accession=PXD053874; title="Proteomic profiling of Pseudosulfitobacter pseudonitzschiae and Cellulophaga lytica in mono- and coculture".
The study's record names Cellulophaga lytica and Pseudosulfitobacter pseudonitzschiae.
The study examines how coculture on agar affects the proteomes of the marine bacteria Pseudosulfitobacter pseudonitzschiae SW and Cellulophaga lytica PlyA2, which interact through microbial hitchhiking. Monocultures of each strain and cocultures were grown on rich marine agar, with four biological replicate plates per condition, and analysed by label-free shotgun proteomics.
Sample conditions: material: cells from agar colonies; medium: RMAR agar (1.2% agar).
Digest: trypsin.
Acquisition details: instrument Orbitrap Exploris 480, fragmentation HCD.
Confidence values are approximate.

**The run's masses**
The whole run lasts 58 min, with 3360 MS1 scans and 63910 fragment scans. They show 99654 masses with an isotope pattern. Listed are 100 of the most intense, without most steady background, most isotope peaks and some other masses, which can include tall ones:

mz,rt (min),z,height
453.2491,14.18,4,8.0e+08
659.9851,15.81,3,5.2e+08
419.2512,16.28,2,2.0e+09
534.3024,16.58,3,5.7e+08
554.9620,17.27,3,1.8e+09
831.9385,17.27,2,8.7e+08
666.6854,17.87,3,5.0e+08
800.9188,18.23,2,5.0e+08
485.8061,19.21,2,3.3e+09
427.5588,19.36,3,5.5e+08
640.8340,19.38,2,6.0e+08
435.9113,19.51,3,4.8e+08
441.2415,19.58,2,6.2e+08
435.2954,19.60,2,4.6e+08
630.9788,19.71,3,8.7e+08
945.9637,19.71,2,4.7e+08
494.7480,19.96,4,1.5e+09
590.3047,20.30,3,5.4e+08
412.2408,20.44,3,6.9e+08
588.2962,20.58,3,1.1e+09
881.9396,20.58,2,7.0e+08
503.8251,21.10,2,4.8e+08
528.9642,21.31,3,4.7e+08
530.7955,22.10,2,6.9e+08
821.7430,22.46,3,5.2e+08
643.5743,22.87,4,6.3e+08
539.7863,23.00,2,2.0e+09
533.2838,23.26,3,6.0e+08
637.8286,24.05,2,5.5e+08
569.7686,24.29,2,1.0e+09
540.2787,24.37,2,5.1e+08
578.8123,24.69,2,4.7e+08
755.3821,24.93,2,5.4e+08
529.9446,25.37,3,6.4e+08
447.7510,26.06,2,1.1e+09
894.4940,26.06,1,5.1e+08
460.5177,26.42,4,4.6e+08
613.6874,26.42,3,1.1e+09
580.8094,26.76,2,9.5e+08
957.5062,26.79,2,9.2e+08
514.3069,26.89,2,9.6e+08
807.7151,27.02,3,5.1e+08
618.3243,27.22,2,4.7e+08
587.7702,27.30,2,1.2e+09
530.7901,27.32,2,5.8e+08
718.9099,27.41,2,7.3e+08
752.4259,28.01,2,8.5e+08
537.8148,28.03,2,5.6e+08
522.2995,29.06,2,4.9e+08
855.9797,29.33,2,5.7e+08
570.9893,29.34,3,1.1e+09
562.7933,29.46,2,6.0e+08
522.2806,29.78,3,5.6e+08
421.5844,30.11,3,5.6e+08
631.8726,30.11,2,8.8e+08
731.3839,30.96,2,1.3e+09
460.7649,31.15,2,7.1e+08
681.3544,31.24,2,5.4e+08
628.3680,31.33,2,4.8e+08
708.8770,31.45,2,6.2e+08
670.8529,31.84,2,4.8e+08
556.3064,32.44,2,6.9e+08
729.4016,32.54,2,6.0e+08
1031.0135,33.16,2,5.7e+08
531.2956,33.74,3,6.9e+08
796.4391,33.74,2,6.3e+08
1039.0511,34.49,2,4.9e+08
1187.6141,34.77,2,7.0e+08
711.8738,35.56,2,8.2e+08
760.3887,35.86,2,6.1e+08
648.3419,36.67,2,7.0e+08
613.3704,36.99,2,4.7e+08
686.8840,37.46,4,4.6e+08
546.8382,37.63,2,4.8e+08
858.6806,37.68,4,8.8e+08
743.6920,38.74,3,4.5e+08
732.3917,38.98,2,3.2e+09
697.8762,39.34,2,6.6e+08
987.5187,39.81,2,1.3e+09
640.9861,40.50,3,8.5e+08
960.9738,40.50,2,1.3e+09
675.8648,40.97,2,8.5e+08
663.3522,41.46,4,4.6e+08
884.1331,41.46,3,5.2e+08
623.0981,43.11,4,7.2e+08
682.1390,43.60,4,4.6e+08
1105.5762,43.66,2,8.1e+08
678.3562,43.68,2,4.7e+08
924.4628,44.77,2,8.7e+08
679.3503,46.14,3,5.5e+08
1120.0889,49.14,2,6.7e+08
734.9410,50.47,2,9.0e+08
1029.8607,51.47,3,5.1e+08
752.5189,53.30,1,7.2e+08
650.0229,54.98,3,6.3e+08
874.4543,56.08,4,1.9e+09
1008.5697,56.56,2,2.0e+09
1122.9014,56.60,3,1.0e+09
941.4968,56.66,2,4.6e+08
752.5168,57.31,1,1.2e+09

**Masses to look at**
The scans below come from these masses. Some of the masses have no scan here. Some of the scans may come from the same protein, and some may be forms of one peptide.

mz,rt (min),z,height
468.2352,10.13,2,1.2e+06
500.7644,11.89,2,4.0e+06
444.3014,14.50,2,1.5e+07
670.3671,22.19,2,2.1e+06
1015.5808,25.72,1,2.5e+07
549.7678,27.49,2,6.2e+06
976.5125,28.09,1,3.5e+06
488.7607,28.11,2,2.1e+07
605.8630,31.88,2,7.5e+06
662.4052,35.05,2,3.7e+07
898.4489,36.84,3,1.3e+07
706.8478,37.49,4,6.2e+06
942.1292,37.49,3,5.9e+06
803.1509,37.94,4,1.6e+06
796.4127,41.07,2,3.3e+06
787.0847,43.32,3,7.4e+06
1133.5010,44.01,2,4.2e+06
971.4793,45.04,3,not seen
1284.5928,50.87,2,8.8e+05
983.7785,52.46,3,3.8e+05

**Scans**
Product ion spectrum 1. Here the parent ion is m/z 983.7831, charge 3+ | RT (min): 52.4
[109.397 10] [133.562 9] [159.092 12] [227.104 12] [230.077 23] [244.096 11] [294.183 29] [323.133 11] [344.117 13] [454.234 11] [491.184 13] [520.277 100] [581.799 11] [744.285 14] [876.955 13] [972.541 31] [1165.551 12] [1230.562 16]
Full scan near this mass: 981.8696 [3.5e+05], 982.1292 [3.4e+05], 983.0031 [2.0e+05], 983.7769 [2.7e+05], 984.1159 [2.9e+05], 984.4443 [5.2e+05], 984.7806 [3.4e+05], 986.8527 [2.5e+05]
Explained peaks: -
Sequence: no reliable match

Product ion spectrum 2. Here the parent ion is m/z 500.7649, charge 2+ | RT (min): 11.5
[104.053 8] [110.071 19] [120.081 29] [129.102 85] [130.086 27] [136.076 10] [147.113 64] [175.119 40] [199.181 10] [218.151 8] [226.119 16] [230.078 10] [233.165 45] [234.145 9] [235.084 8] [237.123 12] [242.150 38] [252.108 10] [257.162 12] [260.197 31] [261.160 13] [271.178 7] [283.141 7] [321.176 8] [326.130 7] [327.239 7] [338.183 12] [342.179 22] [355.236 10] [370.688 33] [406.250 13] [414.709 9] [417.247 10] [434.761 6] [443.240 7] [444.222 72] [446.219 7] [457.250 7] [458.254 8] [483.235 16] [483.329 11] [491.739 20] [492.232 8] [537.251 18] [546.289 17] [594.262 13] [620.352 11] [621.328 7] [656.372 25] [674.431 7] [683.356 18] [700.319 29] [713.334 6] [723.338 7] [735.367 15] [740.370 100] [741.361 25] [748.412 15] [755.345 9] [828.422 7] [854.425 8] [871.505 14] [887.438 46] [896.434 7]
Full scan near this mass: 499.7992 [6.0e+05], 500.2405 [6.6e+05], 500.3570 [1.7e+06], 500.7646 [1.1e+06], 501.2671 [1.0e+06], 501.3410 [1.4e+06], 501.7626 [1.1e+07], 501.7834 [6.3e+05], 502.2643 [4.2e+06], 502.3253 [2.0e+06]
Explained peaks: 147.113 -> y1; 417.247 -> y4; 546.289 -> y5; 342.179 -> y6++; 740.370 -> y7; 370.688 -> y7++; 887.438 -> y8; 444.222 -> y8++; 261.160 -> b2; 755.345 -> b7; 129.102 -> y1-H2O; 130.086 -> y1-NH3; 723.338 -> y7-NH3; 233.165 -> a2; 110.071 -> immonium H; 120.081 -> immonium F
Sequence: IFGHENGVK, 0.99

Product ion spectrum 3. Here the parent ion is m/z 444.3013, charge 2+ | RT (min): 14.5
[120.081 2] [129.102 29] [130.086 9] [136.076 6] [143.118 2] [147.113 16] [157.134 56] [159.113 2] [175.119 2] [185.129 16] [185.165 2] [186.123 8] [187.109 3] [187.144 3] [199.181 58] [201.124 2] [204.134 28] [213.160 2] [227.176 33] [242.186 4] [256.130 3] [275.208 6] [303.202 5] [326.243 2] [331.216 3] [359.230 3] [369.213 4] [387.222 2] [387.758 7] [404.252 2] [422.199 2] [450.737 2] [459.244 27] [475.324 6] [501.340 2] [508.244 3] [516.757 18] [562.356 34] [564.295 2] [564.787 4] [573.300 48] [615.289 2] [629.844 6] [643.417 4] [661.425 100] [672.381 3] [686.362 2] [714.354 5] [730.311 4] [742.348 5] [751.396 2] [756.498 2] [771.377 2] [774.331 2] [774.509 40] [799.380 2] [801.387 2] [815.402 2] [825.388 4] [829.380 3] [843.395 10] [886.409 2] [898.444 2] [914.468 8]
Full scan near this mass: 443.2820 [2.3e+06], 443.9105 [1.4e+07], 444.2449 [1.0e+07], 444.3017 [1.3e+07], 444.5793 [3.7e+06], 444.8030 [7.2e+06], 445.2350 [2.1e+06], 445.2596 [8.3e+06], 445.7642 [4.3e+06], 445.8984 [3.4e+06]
Explained peaks: 147.113 -> y1; 275.208 -> y2; 475.324 -> y4; 562.356 -> y5; 661.425 -> y6; 331.216 -> y6++; 774.509 -> y7; 387.758 -> y7++; 227.176 -> b2; 326.243 -> b3; 129.102 -> y1-H2O; 130.086 -> y1-NH3; 643.417 -> y6-H2O; 756.498 -> y7-H2O; 199.181 -> a2; 159.113 -> int. VS-CO; 185.165 -> int. LV-CO; 187.109 -> int. VS; 201.124 -> int. SL; 213.160 -> int. LV; 242.186 -> int. LK; 387.222 -> int. LVSS
Sequence: ILVSSLKK, 0.99

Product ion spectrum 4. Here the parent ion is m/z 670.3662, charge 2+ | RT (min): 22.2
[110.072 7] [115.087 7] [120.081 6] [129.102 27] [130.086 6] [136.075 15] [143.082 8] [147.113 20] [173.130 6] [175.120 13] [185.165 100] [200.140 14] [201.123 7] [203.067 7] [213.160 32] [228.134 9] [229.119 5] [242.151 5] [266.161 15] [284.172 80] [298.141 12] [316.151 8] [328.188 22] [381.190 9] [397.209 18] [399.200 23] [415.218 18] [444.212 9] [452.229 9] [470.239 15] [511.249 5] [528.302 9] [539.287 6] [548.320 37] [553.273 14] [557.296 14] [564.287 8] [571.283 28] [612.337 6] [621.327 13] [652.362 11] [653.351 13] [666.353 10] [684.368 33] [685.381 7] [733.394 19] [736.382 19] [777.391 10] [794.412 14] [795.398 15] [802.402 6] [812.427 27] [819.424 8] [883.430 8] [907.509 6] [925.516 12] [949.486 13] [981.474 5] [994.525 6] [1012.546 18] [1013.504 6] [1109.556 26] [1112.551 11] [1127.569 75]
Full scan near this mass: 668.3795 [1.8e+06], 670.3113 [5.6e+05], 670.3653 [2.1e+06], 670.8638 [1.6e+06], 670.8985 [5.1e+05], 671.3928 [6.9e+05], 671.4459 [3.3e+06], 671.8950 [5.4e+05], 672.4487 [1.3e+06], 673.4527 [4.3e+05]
Explained peaks: -
Sequence: no confident match

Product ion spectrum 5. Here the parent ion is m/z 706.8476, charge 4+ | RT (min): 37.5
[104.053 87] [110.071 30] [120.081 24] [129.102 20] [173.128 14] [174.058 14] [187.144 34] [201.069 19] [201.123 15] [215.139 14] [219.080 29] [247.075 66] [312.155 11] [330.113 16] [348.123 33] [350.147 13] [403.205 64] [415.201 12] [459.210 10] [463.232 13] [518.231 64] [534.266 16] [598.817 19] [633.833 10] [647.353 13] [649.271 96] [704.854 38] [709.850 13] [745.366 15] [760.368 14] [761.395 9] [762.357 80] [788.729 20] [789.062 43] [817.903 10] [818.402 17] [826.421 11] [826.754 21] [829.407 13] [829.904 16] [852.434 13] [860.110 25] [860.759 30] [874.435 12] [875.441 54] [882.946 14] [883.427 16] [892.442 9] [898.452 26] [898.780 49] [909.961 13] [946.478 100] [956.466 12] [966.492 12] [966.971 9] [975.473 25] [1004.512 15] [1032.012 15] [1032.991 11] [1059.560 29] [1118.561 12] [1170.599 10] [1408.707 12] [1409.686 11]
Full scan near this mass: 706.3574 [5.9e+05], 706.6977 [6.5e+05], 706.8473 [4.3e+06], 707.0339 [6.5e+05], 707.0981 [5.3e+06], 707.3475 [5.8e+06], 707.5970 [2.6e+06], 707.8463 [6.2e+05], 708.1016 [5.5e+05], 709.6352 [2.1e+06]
Explained peaks: 403.205 -> y4; 518.231 -> y5; 649.271 -> y6; 762.357 -> y7; 875.441 -> y8; 946.478 -> y9; 1059.560 -> y10; 598.817 -> y11++; 1408.707 -> y13; 704.854 -> y13++; 761.395 -> y14++; 882.946 -> y16++; 788.729 -> y21+++; 826.421 -> y22+++; 860.110 -> y23+++; 898.452 -> y24+++; 247.075 -> b2; 348.123 -> b3; 975.473 -> b17++; 1032.012 -> b18++; 874.435 -> y16-NH3++; 330.113 -> b3-H2O; 219.080 -> a2; 187.144 -> int. TI-CO; 215.139 -> int. TI; 350.147 -> int. PDH; 459.210 -> int. DTIE; 463.232 -> int. IPDH; 534.266 -> int. PDHLA; 647.353 -> int. PDHLAI; 104.053 -> immonium M; 110.071 -> immonium H; 789.062 -> y21+++ iso1; 826.754 -> y22+++ iso1; 898.780 -> y24+++ iso1
Sequence: MDTIEDLNKENIPDHLAIIMDGNGR, 0.99

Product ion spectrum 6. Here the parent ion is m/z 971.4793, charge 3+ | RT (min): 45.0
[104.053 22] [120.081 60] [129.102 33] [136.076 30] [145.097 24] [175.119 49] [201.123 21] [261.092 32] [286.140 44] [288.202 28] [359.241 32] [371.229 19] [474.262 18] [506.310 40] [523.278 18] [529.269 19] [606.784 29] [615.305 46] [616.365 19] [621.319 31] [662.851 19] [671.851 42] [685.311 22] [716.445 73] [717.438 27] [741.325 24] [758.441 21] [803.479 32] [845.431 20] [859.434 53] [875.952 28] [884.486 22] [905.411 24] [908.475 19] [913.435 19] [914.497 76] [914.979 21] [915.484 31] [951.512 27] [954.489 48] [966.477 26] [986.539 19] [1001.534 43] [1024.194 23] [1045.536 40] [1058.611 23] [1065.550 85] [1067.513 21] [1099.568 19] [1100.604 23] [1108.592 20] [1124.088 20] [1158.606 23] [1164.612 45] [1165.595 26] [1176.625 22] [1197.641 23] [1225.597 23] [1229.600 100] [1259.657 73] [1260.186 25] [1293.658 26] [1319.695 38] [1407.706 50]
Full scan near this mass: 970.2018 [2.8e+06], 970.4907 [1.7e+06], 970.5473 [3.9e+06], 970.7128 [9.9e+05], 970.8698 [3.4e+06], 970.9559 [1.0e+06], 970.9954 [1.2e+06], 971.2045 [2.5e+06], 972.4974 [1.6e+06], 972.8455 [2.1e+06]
Explained peaks: -
Sequence: none found

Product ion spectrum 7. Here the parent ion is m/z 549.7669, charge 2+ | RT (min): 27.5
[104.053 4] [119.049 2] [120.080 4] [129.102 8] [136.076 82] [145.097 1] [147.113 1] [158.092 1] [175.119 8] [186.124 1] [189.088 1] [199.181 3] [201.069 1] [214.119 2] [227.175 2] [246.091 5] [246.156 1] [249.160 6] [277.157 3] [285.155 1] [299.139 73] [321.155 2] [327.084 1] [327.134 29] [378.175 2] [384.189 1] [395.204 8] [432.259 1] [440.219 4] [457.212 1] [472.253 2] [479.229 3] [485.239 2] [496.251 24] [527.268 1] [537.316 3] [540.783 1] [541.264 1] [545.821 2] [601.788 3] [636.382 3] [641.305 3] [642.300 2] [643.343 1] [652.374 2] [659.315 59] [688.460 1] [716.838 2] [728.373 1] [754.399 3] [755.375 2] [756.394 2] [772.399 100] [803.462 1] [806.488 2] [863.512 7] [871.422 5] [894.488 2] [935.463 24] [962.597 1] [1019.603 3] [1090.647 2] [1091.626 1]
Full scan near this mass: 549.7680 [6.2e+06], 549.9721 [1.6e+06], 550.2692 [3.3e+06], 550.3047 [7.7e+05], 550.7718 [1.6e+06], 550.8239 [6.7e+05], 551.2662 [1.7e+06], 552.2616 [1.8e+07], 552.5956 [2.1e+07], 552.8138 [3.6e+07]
Explained peaks: 175.119 -> y1; 659.315 -> y7; 772.399 -> y8; 935.463 -> y9; 327.134 -> b2; 440.219 -> b3; 158.092 -> y1-NH3; 641.305 -> y7-H2O; 321.155 -> y7-H2O++; 755.375 -> y8-NH3; 299.139 -> a2; 249.160 -> int. YI-CO; 277.157 -> int. YI; 136.076 -> immonium Y
Sequence: YYISGAGDPR, 0.55

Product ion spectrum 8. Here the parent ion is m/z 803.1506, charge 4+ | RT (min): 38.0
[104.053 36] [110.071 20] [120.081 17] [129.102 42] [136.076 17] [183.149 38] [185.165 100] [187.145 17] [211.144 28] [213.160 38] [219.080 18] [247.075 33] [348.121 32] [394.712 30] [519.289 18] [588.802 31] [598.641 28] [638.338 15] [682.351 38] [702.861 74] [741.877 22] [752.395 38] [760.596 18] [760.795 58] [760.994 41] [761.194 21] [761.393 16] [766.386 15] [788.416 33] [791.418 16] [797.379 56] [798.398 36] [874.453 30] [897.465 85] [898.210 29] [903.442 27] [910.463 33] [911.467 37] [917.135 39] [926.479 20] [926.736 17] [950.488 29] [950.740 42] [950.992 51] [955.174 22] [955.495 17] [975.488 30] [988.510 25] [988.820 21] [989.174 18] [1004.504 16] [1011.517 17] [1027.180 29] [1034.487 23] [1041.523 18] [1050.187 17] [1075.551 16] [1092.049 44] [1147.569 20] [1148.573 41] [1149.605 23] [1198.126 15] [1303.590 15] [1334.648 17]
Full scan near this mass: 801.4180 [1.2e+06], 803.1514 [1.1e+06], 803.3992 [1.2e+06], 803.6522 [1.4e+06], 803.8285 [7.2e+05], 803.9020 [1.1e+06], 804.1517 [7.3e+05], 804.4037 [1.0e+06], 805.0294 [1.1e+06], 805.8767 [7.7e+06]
Relative to scan 5, the neutral mass is about 385.21 Da heavier. The peaks in common include scan 5's b2 and b3. Moved by the same mass, divided by the ion's charge: scan 5's y4 to 788.416 (y7 here), y5 to 903.442 (y8 here), y6 to 1034.487 (y9 here), y7 to 1147.569 (y10 here), y11++ to 791.418 (y14++ here).
Explained peaks: 788.416 -> y7; 394.712 -> y7++; 903.442 -> y8; 1034.487 -> y9; 1147.569 -> y10; 791.418 -> y14++; 897.465 -> y16++; 598.641 -> y16+++; 1075.551 -> y19++; 917.135 -> y24+++; 988.510 -> y26+++; 247.075 -> b2; 348.121 -> b3; 1303.590 -> b11; 129.102 -> y1-H2O; 219.080 -> a2; 104.053 -> immonium M; 110.071 -> immonium H
Sequence: MDTIEDLNKENIPDHLAIIMDGNGRWAK, 0.90

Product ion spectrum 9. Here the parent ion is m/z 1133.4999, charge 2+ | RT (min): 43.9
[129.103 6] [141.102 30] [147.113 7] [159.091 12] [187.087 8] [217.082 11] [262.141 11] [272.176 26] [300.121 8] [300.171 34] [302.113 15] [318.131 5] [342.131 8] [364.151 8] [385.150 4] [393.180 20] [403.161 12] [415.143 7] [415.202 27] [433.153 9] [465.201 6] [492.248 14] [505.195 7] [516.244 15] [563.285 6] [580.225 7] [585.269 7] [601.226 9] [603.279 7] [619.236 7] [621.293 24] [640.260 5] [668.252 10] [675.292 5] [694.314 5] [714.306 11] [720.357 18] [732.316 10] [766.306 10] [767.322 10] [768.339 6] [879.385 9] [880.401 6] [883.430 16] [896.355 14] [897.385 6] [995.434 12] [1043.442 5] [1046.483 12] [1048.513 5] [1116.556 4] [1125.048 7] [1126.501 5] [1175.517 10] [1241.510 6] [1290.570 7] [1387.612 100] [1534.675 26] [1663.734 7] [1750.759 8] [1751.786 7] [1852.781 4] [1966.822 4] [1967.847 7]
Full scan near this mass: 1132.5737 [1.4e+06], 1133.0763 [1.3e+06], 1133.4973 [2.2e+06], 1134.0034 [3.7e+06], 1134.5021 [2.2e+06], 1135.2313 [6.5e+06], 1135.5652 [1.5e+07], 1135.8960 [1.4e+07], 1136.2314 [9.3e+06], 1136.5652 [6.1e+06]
Explained peaks: -
Sequence: none found

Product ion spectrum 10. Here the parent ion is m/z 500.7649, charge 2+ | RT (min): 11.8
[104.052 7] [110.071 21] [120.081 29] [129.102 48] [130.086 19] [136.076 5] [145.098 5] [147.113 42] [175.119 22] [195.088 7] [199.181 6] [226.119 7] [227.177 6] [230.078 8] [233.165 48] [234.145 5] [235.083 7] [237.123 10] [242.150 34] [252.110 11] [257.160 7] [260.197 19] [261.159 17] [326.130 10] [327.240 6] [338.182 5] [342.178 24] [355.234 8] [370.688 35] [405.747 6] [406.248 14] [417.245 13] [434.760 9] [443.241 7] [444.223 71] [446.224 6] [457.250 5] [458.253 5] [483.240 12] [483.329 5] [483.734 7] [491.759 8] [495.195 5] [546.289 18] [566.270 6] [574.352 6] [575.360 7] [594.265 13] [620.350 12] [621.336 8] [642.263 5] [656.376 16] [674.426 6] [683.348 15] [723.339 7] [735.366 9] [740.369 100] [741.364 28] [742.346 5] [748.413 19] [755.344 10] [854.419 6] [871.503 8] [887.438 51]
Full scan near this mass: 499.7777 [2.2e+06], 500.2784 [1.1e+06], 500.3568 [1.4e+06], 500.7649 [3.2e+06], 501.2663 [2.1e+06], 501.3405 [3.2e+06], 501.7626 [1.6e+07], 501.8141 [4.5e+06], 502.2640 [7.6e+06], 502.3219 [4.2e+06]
Same precursor as scan 2 and at about the same time. The peaks in common include that scan's y1, y4, y5, y6++, y7, y7++, y8 and y8++.
Explained peaks: 147.113 -> y1; 417.245 -> y4; 546.289 -> y5; 683.348 -> y6; 342.178 -> y6++; 740.369 -> y7; 370.688 -> y7++; 887.438 -> y8; 444.223 -> y8++; 261.159 -> b2; 755.344 -> b7; 854.419 -> b8; 129.102 -> y1-H2O; 130.086 -> y1-NH3; 723.339 -> y7-NH3; 566.270 -> b5-H2O; 233.165 -> a2; 491.759 -> p-H2O++; 195.088 -> int. GH; 110.071 -> immonium H; 120.081 -> immonium F
Sequence: IFGHENGVK, 0.99

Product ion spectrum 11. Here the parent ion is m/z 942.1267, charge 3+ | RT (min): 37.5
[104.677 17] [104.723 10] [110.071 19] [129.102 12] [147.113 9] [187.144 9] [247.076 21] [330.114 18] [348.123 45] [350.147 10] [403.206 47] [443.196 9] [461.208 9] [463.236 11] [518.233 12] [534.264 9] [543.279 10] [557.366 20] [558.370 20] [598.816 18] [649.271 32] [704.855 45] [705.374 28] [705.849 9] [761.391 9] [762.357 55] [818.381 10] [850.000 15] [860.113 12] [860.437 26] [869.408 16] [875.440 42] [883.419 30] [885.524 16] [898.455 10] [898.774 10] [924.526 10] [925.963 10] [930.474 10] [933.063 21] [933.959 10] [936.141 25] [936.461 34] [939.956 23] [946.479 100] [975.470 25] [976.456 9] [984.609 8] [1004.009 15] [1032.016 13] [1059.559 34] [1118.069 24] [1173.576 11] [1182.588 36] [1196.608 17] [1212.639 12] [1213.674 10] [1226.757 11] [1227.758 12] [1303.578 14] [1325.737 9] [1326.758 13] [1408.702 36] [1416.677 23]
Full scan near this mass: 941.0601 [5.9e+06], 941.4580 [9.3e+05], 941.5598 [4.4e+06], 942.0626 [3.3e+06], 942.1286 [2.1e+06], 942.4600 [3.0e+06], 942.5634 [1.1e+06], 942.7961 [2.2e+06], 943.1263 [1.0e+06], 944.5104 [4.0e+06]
The same neutral mass as scan 5, at another charge and at about the same time. Recurring here: scan 5's y7, y8, y9, y10, y11++, y13, y13++ and y14++.
Explained peaks: 403.206 -> y4; 518.233 -> y5; 649.271 -> y6; 762.357 -> y7; 875.440 -> y8; 946.479 -> y9; 1059.559 -> y10; 598.816 -> y11++; 1408.702 -> y13; 704.855 -> y13++; 761.391 -> y14++; 1004.009 -> y18++; 1118.069 -> y20++; 1182.588 -> y21++; 247.076 -> b2; 348.123 -> b3; 461.208 -> b4; 1303.578 -> b11; 1416.677 -> b12; 939.956 -> b16++; 975.470 -> b17++; 1032.016 -> b18++; 1173.576 -> y21-H2O++; 330.114 -> b3-H2O; 443.196 -> b4-H2O; 936.461 -> p-NH3+++; 350.147 -> int. PDH; 110.071 -> immonium H
Sequence: MDTIEDLNKENIPDHLAIIMDGNGR, 0.99

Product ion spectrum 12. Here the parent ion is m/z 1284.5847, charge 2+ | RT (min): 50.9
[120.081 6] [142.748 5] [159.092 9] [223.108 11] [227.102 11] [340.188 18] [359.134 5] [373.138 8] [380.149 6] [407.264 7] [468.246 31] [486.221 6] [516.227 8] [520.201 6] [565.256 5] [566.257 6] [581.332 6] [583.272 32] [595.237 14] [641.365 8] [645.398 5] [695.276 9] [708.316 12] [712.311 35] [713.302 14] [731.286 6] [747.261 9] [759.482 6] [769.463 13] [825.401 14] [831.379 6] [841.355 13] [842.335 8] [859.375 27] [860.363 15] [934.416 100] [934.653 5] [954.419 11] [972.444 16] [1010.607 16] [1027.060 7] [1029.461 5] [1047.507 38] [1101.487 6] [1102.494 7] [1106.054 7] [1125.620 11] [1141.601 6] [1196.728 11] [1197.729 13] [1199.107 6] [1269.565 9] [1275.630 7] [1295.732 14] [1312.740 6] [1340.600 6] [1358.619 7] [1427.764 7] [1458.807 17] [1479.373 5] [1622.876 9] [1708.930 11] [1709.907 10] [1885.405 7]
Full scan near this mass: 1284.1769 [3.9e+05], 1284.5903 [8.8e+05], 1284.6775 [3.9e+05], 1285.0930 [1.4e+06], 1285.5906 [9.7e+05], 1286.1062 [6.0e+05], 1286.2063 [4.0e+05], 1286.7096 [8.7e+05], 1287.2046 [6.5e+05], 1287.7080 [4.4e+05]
Explained peaks: -
Sequence: none found

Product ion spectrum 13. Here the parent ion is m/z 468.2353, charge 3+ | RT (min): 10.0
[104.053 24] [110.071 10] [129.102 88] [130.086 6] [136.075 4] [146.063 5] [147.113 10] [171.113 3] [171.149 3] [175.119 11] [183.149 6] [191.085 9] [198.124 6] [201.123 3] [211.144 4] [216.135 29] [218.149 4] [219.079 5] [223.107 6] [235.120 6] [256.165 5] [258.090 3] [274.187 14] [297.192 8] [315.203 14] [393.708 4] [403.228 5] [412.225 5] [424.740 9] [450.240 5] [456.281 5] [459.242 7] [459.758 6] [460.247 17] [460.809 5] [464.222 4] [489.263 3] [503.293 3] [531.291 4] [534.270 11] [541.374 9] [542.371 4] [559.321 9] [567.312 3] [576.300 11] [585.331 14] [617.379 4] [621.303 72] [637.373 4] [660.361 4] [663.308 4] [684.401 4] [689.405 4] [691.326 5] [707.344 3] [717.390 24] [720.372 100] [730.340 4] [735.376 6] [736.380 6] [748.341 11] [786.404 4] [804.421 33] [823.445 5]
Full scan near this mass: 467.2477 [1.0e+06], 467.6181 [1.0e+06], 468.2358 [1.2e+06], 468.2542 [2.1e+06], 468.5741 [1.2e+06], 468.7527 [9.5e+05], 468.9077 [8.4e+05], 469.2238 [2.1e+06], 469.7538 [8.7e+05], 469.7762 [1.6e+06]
Explained peaks: -
Sequence: unidentified
Several fragments fit a peptide of similar m/z: SKVSMEVR (2+), giving 175.119 -> y1; 216.135 -> b2; 274.187 -> y2; 315.203 -> b3; 403.228 -> y3; 534.270 -> y4; 621.303 -> y5; 720.372 -> y6

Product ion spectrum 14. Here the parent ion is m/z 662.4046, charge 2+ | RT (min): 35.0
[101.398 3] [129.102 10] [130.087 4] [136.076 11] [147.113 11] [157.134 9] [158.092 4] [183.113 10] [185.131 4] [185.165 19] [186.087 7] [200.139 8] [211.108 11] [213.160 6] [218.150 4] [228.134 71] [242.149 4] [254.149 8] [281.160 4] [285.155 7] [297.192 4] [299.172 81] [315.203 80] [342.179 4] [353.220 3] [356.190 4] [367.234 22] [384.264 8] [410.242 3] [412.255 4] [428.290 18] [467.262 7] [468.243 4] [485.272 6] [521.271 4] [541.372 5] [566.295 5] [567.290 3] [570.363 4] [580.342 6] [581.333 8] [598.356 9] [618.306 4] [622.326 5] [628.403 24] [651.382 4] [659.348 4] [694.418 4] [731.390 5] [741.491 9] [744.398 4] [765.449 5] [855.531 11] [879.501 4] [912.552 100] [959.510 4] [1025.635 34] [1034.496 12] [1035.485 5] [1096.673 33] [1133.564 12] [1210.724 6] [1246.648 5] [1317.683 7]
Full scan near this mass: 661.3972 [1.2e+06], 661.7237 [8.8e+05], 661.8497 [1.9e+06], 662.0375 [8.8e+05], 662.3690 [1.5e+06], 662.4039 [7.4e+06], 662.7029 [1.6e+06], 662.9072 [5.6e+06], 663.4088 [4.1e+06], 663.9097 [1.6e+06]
Explained peaks: 147.113 -> y1; 218.150 -> y2; 315.203 -> y3; 428.290 -> y4; 541.372 -> y5; 628.403 -> y6; 741.491 -> y7; 855.531 -> y8; 912.552 -> y9; 1025.635 -> y10; 1096.673 -> y11; 1210.724 -> y12; 228.134 -> b2; 299.172 -> b3; 412.255 -> b4; 129.102 -> y1-H2O; 130.087 -> y1-NH3; 297.192 -> y3-H2O; 211.108 -> b2-NH3; 281.160 -> b3-H2O; 566.295 -> b6-NH3; 879.501 -> b9-NH3; 200.139 -> a2; 157.134 -> int. AI-CO; 158.092 -> int. NA-CO; 185.131 -> int. AI; 186.087 -> int. NA; 242.149 -> int. AIG; 285.155 -> int. IGN
Sequence: LNAIGNLSLLPAK, 0.99
Apparently also in the isolation window: VLNGLGIAIVSTSHGVMTSK (3+), giving 213.160 -> b2; 622.326 -> y6; 1034.496 -> y10; 1133.564 -> y11; 1246.648 -> y12; 1317.683 -> y13

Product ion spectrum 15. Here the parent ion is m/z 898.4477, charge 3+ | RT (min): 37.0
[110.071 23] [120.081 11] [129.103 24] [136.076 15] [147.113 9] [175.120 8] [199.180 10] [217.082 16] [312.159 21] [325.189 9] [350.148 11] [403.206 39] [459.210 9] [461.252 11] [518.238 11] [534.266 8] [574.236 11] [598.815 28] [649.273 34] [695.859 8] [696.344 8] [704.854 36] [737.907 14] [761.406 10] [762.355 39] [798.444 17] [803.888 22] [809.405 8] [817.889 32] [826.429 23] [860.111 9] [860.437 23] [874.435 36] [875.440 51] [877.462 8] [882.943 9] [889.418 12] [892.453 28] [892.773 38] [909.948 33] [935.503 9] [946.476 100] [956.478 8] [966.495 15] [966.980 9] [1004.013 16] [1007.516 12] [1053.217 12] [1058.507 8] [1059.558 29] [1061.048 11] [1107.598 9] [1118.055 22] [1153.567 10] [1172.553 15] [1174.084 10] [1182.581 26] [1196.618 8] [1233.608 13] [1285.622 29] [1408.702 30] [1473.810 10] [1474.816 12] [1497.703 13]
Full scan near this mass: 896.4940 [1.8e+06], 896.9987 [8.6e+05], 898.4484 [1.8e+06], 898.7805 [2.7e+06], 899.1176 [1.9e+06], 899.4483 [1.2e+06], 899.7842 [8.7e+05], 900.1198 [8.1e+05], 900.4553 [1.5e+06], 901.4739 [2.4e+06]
Against scan 11, this peptide measures about 131.04 Da lighter. The peaks in common include that scan's y10, y11++, y13, y13++, y14++, y18++, y20++ and y21++. Moved by the same mass, divided by the ion's charge: that scan's b3 to 217.082 (b2 here), b11 to 1172.553 (b10 here), b12 to 1285.622 (b11 here), b16++ to 874.435 (b15++ here), b17++ to 909.948 (b16++ here).
Explained peaks: 175.120 -> y1; 403.206 -> y4; 518.238 -> y5; 649.273 -> y6; 762.355 -> y7; 875.440 -> y8; 946.476 -> y9; 1059.558 -> y10; 1196.618 -> y11; 598.815 -> y11++; 1408.702 -> y13; 704.854 -> y13++; 761.406 -> y14++; 882.943 -> y16++; 1004.013 -> y18++; 1118.055 -> y20++; 1182.581 -> y21++; 217.082 -> b2; 459.210 -> b4; 574.236 -> b5; 1058.507 -> b9; 1172.553 -> b10; 1285.622 -> b11; 1497.703 -> b13; 817.889 -> b14++; 874.435 -> b15++; 909.948 -> b16++; 966.495 -> b17++; 695.859 -> y13-H2O++; 696.344 -> y13-NH3++; 809.405 -> y15-H2O++; 1174.084 -> y21-NH3++; 312.159 -> b3-H2O; 892.453 -> p-H2O+++; 892.773 -> p-NH3+++; 325.189 -> int. NIP; 350.148 -> int. PDH; 534.266 -> int. PDHLA; 110.071 -> immonium H
Sequence: DTIEDLNKENIPDHLAIIMDGNGR, 0.99

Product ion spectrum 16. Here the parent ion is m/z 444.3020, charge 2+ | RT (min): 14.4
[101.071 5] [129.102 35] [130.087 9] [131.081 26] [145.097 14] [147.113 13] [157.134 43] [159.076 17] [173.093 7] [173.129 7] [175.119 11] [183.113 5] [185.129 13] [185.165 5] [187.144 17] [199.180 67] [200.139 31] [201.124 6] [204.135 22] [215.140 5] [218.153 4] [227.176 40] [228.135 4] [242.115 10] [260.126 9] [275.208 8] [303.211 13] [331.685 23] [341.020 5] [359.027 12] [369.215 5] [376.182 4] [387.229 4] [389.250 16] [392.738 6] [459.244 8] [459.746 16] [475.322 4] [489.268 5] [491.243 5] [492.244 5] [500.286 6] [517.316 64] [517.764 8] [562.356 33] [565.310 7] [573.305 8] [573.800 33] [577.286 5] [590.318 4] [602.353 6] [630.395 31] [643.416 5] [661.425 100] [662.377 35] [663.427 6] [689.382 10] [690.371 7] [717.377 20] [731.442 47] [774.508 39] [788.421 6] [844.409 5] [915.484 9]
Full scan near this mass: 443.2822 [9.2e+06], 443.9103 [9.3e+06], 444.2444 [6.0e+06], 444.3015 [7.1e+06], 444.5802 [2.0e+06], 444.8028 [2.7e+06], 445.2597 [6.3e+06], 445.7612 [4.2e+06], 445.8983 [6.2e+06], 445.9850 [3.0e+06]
Same precursor as scan 3 and at about the same time. The peaks in common include scan 3's b2, y1, y2, y4, y5, y6 and y7.
Explained peaks: 147.113 -> y1; 275.208 -> y2; 475.322 -> y4; 562.356 -> y5; 661.425 -> y6; 774.508 -> y7; 227.176 -> b2; 129.102 -> y1-H2O; 130.087 -> y1-NH3; 643.416 -> y6-H2O; 199.180 -> a2
Sequence: ILVSSLKK, 0.99
Apparently also in the isolation window: SATIQTIR (2+), giving 159.076 -> b2; 175.119 -> y1; 260.126 -> b3; 389.250 -> y3; 630.395 -> y5; 731.442 -> y6

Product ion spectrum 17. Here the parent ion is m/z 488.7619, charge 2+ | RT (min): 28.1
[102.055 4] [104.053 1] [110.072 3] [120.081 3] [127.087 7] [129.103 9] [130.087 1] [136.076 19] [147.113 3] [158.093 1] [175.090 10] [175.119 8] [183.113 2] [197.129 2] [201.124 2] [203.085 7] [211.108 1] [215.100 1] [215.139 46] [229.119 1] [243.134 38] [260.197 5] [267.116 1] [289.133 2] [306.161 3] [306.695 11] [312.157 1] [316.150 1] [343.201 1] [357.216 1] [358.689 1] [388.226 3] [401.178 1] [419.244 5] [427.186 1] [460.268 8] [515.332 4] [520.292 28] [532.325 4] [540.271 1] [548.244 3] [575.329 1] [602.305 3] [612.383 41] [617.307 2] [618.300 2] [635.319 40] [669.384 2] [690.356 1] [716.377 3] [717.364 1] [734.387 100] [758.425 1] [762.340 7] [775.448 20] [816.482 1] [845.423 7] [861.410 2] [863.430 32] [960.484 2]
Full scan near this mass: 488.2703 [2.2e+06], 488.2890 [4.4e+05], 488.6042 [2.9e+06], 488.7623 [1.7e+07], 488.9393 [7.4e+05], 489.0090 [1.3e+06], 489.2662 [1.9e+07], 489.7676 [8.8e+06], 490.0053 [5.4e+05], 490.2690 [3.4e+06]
Explained peaks: 175.119 -> y1; 306.161 -> y2; 419.244 -> y3; 520.292 -> y4; 635.319 -> y5; 734.387 -> y6; 863.430 -> y7; 243.134 -> b2; 158.093 -> y1-NH3; 289.133 -> y2-NH3; 617.307 -> y5-H2O; 716.377 -> y6-H2O; 717.364 -> y6-NH3; 358.689 -> y6-H2O++; 845.423 -> y7-H2O; 540.271 -> b5-H2O; 215.139 -> a2; 201.124 -> int. EV-CO; 211.108 -> int. EV-H2O; 229.119 -> int. EV; 316.150 -> int. VDT; 102.055 -> immonium E; 104.053 -> immonium M
Sequence: LEVDTLMR, 0.99

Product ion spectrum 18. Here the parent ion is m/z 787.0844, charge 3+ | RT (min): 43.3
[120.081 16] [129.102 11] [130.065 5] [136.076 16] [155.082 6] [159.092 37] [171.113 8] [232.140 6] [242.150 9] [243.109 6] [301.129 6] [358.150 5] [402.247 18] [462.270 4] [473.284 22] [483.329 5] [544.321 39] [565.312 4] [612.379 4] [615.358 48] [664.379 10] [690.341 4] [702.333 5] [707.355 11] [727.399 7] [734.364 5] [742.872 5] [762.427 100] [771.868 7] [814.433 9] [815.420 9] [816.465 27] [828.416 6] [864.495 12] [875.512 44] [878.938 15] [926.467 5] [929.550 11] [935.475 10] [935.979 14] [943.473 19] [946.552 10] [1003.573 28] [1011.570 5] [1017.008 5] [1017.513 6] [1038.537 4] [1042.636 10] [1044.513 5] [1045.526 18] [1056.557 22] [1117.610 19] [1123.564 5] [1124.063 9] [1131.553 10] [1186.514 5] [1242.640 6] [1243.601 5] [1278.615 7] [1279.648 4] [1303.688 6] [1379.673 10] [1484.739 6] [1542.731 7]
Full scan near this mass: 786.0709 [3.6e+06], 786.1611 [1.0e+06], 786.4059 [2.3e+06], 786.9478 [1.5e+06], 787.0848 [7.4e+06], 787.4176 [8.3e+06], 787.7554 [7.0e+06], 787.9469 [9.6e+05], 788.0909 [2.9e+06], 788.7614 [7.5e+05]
Explained peaks: 814.433 -> y6; 943.473 -> y7; 1044.513 -> y8; 1131.553 -> y9; 1278.615 -> y10; 1379.673 -> y11; 690.341 -> y11++; 1542.731 -> y12; 771.868 -> y12++; 828.416 -> y13++; 878.938 -> y14++; 935.475 -> y15++; 1017.008 -> y16++; 1045.526 -> y17++; 1123.564 -> y19++; 171.113 -> b2; 129.102 -> y1-H2O; 926.467 -> y15-H2O++; 120.081 -> immonium F; 136.076 -> immonium Y; 159.092 -> immonium W; 935.979 -> y15++ iso1; 1017.513 -> y16++ iso1; 1124.063 -> y19++ iso1
Sequence: LGVGYLTLYTFSTENWNRPK, 0.90

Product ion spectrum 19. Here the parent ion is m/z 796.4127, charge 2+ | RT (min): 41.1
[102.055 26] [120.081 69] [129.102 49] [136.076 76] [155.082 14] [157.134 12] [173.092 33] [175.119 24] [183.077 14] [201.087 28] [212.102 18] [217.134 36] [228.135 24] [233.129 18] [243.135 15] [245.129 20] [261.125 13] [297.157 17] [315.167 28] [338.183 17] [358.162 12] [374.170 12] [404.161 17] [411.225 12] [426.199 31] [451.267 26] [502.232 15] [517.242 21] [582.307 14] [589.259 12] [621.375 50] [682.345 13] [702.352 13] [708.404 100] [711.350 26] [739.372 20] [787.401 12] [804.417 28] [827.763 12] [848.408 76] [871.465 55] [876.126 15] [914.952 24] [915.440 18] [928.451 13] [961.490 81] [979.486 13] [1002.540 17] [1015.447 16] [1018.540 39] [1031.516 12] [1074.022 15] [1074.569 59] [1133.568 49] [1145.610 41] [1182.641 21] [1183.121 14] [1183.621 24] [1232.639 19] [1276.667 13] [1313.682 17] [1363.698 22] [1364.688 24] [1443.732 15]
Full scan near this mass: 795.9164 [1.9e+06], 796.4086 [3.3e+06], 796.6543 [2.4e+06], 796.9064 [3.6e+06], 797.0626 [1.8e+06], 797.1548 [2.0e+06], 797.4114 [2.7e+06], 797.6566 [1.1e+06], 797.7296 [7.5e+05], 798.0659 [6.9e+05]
Explained peaks: -
Sequence: unknown
Several fragments fit a peptide of similar m/z: EALEDPYFVDRKLYPNVDFYSGIIYR (4+), giving 175.119 -> y1; 201.087 -> b2; 338.183 -> y2; 451.267 -> y3; 621.375 -> y5; 708.404 -> y6; 871.465 -> y7; 1018.540 -> y8; 1133.568 -> y9; 1232.639 -> y10; 1443.732 -> y12

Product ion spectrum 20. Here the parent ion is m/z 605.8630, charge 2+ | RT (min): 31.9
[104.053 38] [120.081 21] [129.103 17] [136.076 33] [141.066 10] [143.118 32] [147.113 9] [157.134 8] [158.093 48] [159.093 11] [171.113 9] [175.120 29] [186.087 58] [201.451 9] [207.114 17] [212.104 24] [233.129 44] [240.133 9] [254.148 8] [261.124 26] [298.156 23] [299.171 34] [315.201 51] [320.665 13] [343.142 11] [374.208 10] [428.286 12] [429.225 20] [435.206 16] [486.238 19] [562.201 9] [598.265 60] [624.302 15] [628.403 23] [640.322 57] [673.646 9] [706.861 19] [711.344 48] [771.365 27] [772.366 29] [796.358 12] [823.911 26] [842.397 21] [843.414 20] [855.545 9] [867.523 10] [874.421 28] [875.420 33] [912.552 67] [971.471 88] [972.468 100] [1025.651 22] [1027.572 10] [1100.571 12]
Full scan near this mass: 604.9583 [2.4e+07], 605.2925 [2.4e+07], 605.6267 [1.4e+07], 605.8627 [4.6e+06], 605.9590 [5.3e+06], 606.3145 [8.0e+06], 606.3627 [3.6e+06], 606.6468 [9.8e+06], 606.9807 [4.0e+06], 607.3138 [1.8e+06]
Compared with scan 14, the neutral mass is about 113.08 Da lighter. Recurring here: that scan's y1, y3, y4, y6 and y9. Moved by the same mass: scan 14's b3 to 186.087 (b2 here), b4 to 299.171 (b3 here).
Explained peaks: 147.113 -> y1; 315.201 -> y3; 428.286 -> y4; 628.403 -> y6; 912.552 -> y9; 186.087 -> b2; 299.171 -> b3; 129.103 -> y1-H2O; 158.093 -> a2
Sequence: NAIGNLSLLPAK, 0.99

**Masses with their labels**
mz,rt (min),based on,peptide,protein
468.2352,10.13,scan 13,unlabelled,-
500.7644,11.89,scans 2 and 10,IFGHENGVK,Isoprenyl transferase (F0RD66)
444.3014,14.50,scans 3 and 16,ILVSSLKK,Isoprenyl transferase (F0RD66)
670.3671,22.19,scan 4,unlabelled,-
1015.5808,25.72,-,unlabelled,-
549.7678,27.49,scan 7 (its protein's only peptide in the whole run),YYISGAGDPR (uncertain),"bbsG, if the peptide is right (rests on one peptide)"
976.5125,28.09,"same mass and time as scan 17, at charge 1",LEVDTLMR,Isoprenyl transferase (F0RD66)
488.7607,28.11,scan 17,LEVDTLMR,Isoprenyl transferase (F0RD66)
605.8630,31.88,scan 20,NAIGNLSLLPAK,Isoprenyl transferase (F0RD66)
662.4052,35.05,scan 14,LNAIGNLSLLPAK,Isoprenyl transferase (F0RD66)
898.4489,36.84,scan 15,DTIEDLNKENIPDHLAIIMDGNGR,Isoprenyl transferase (F0RD66)
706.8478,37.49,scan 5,MDTIEDLNKENIPDHLAIIMDGNGR,Isoprenyl transferase (F0RD66)
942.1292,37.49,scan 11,MDTIEDLNKENIPDHLAIIMDGNGR,Isoprenyl transferase (F0RD66)
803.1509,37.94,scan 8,MDTIEDLNKENIPDHLAIIMDGNGRWAK,Isoprenyl transferase (F0RD66)
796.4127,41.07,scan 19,unlabelled,-
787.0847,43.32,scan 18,LGVGYLTLYTFSTENWNRPK,Isoprenyl transferase (F0RD66)
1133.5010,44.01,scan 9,unlabelled,-
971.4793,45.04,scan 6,unlabelled,-
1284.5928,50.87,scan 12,unlabelled,-
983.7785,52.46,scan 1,unlabelled,-

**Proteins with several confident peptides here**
- Scans 2, 3, 5, 8, 10, 11, 14, 15, 16, 17, 18 and 20: 9 peptides of Isoprenyl transferase (Celly_1945, F0RD66). These scans cover residues 1-28, 35-43, 55-90 and 102-114 of its 246 residues.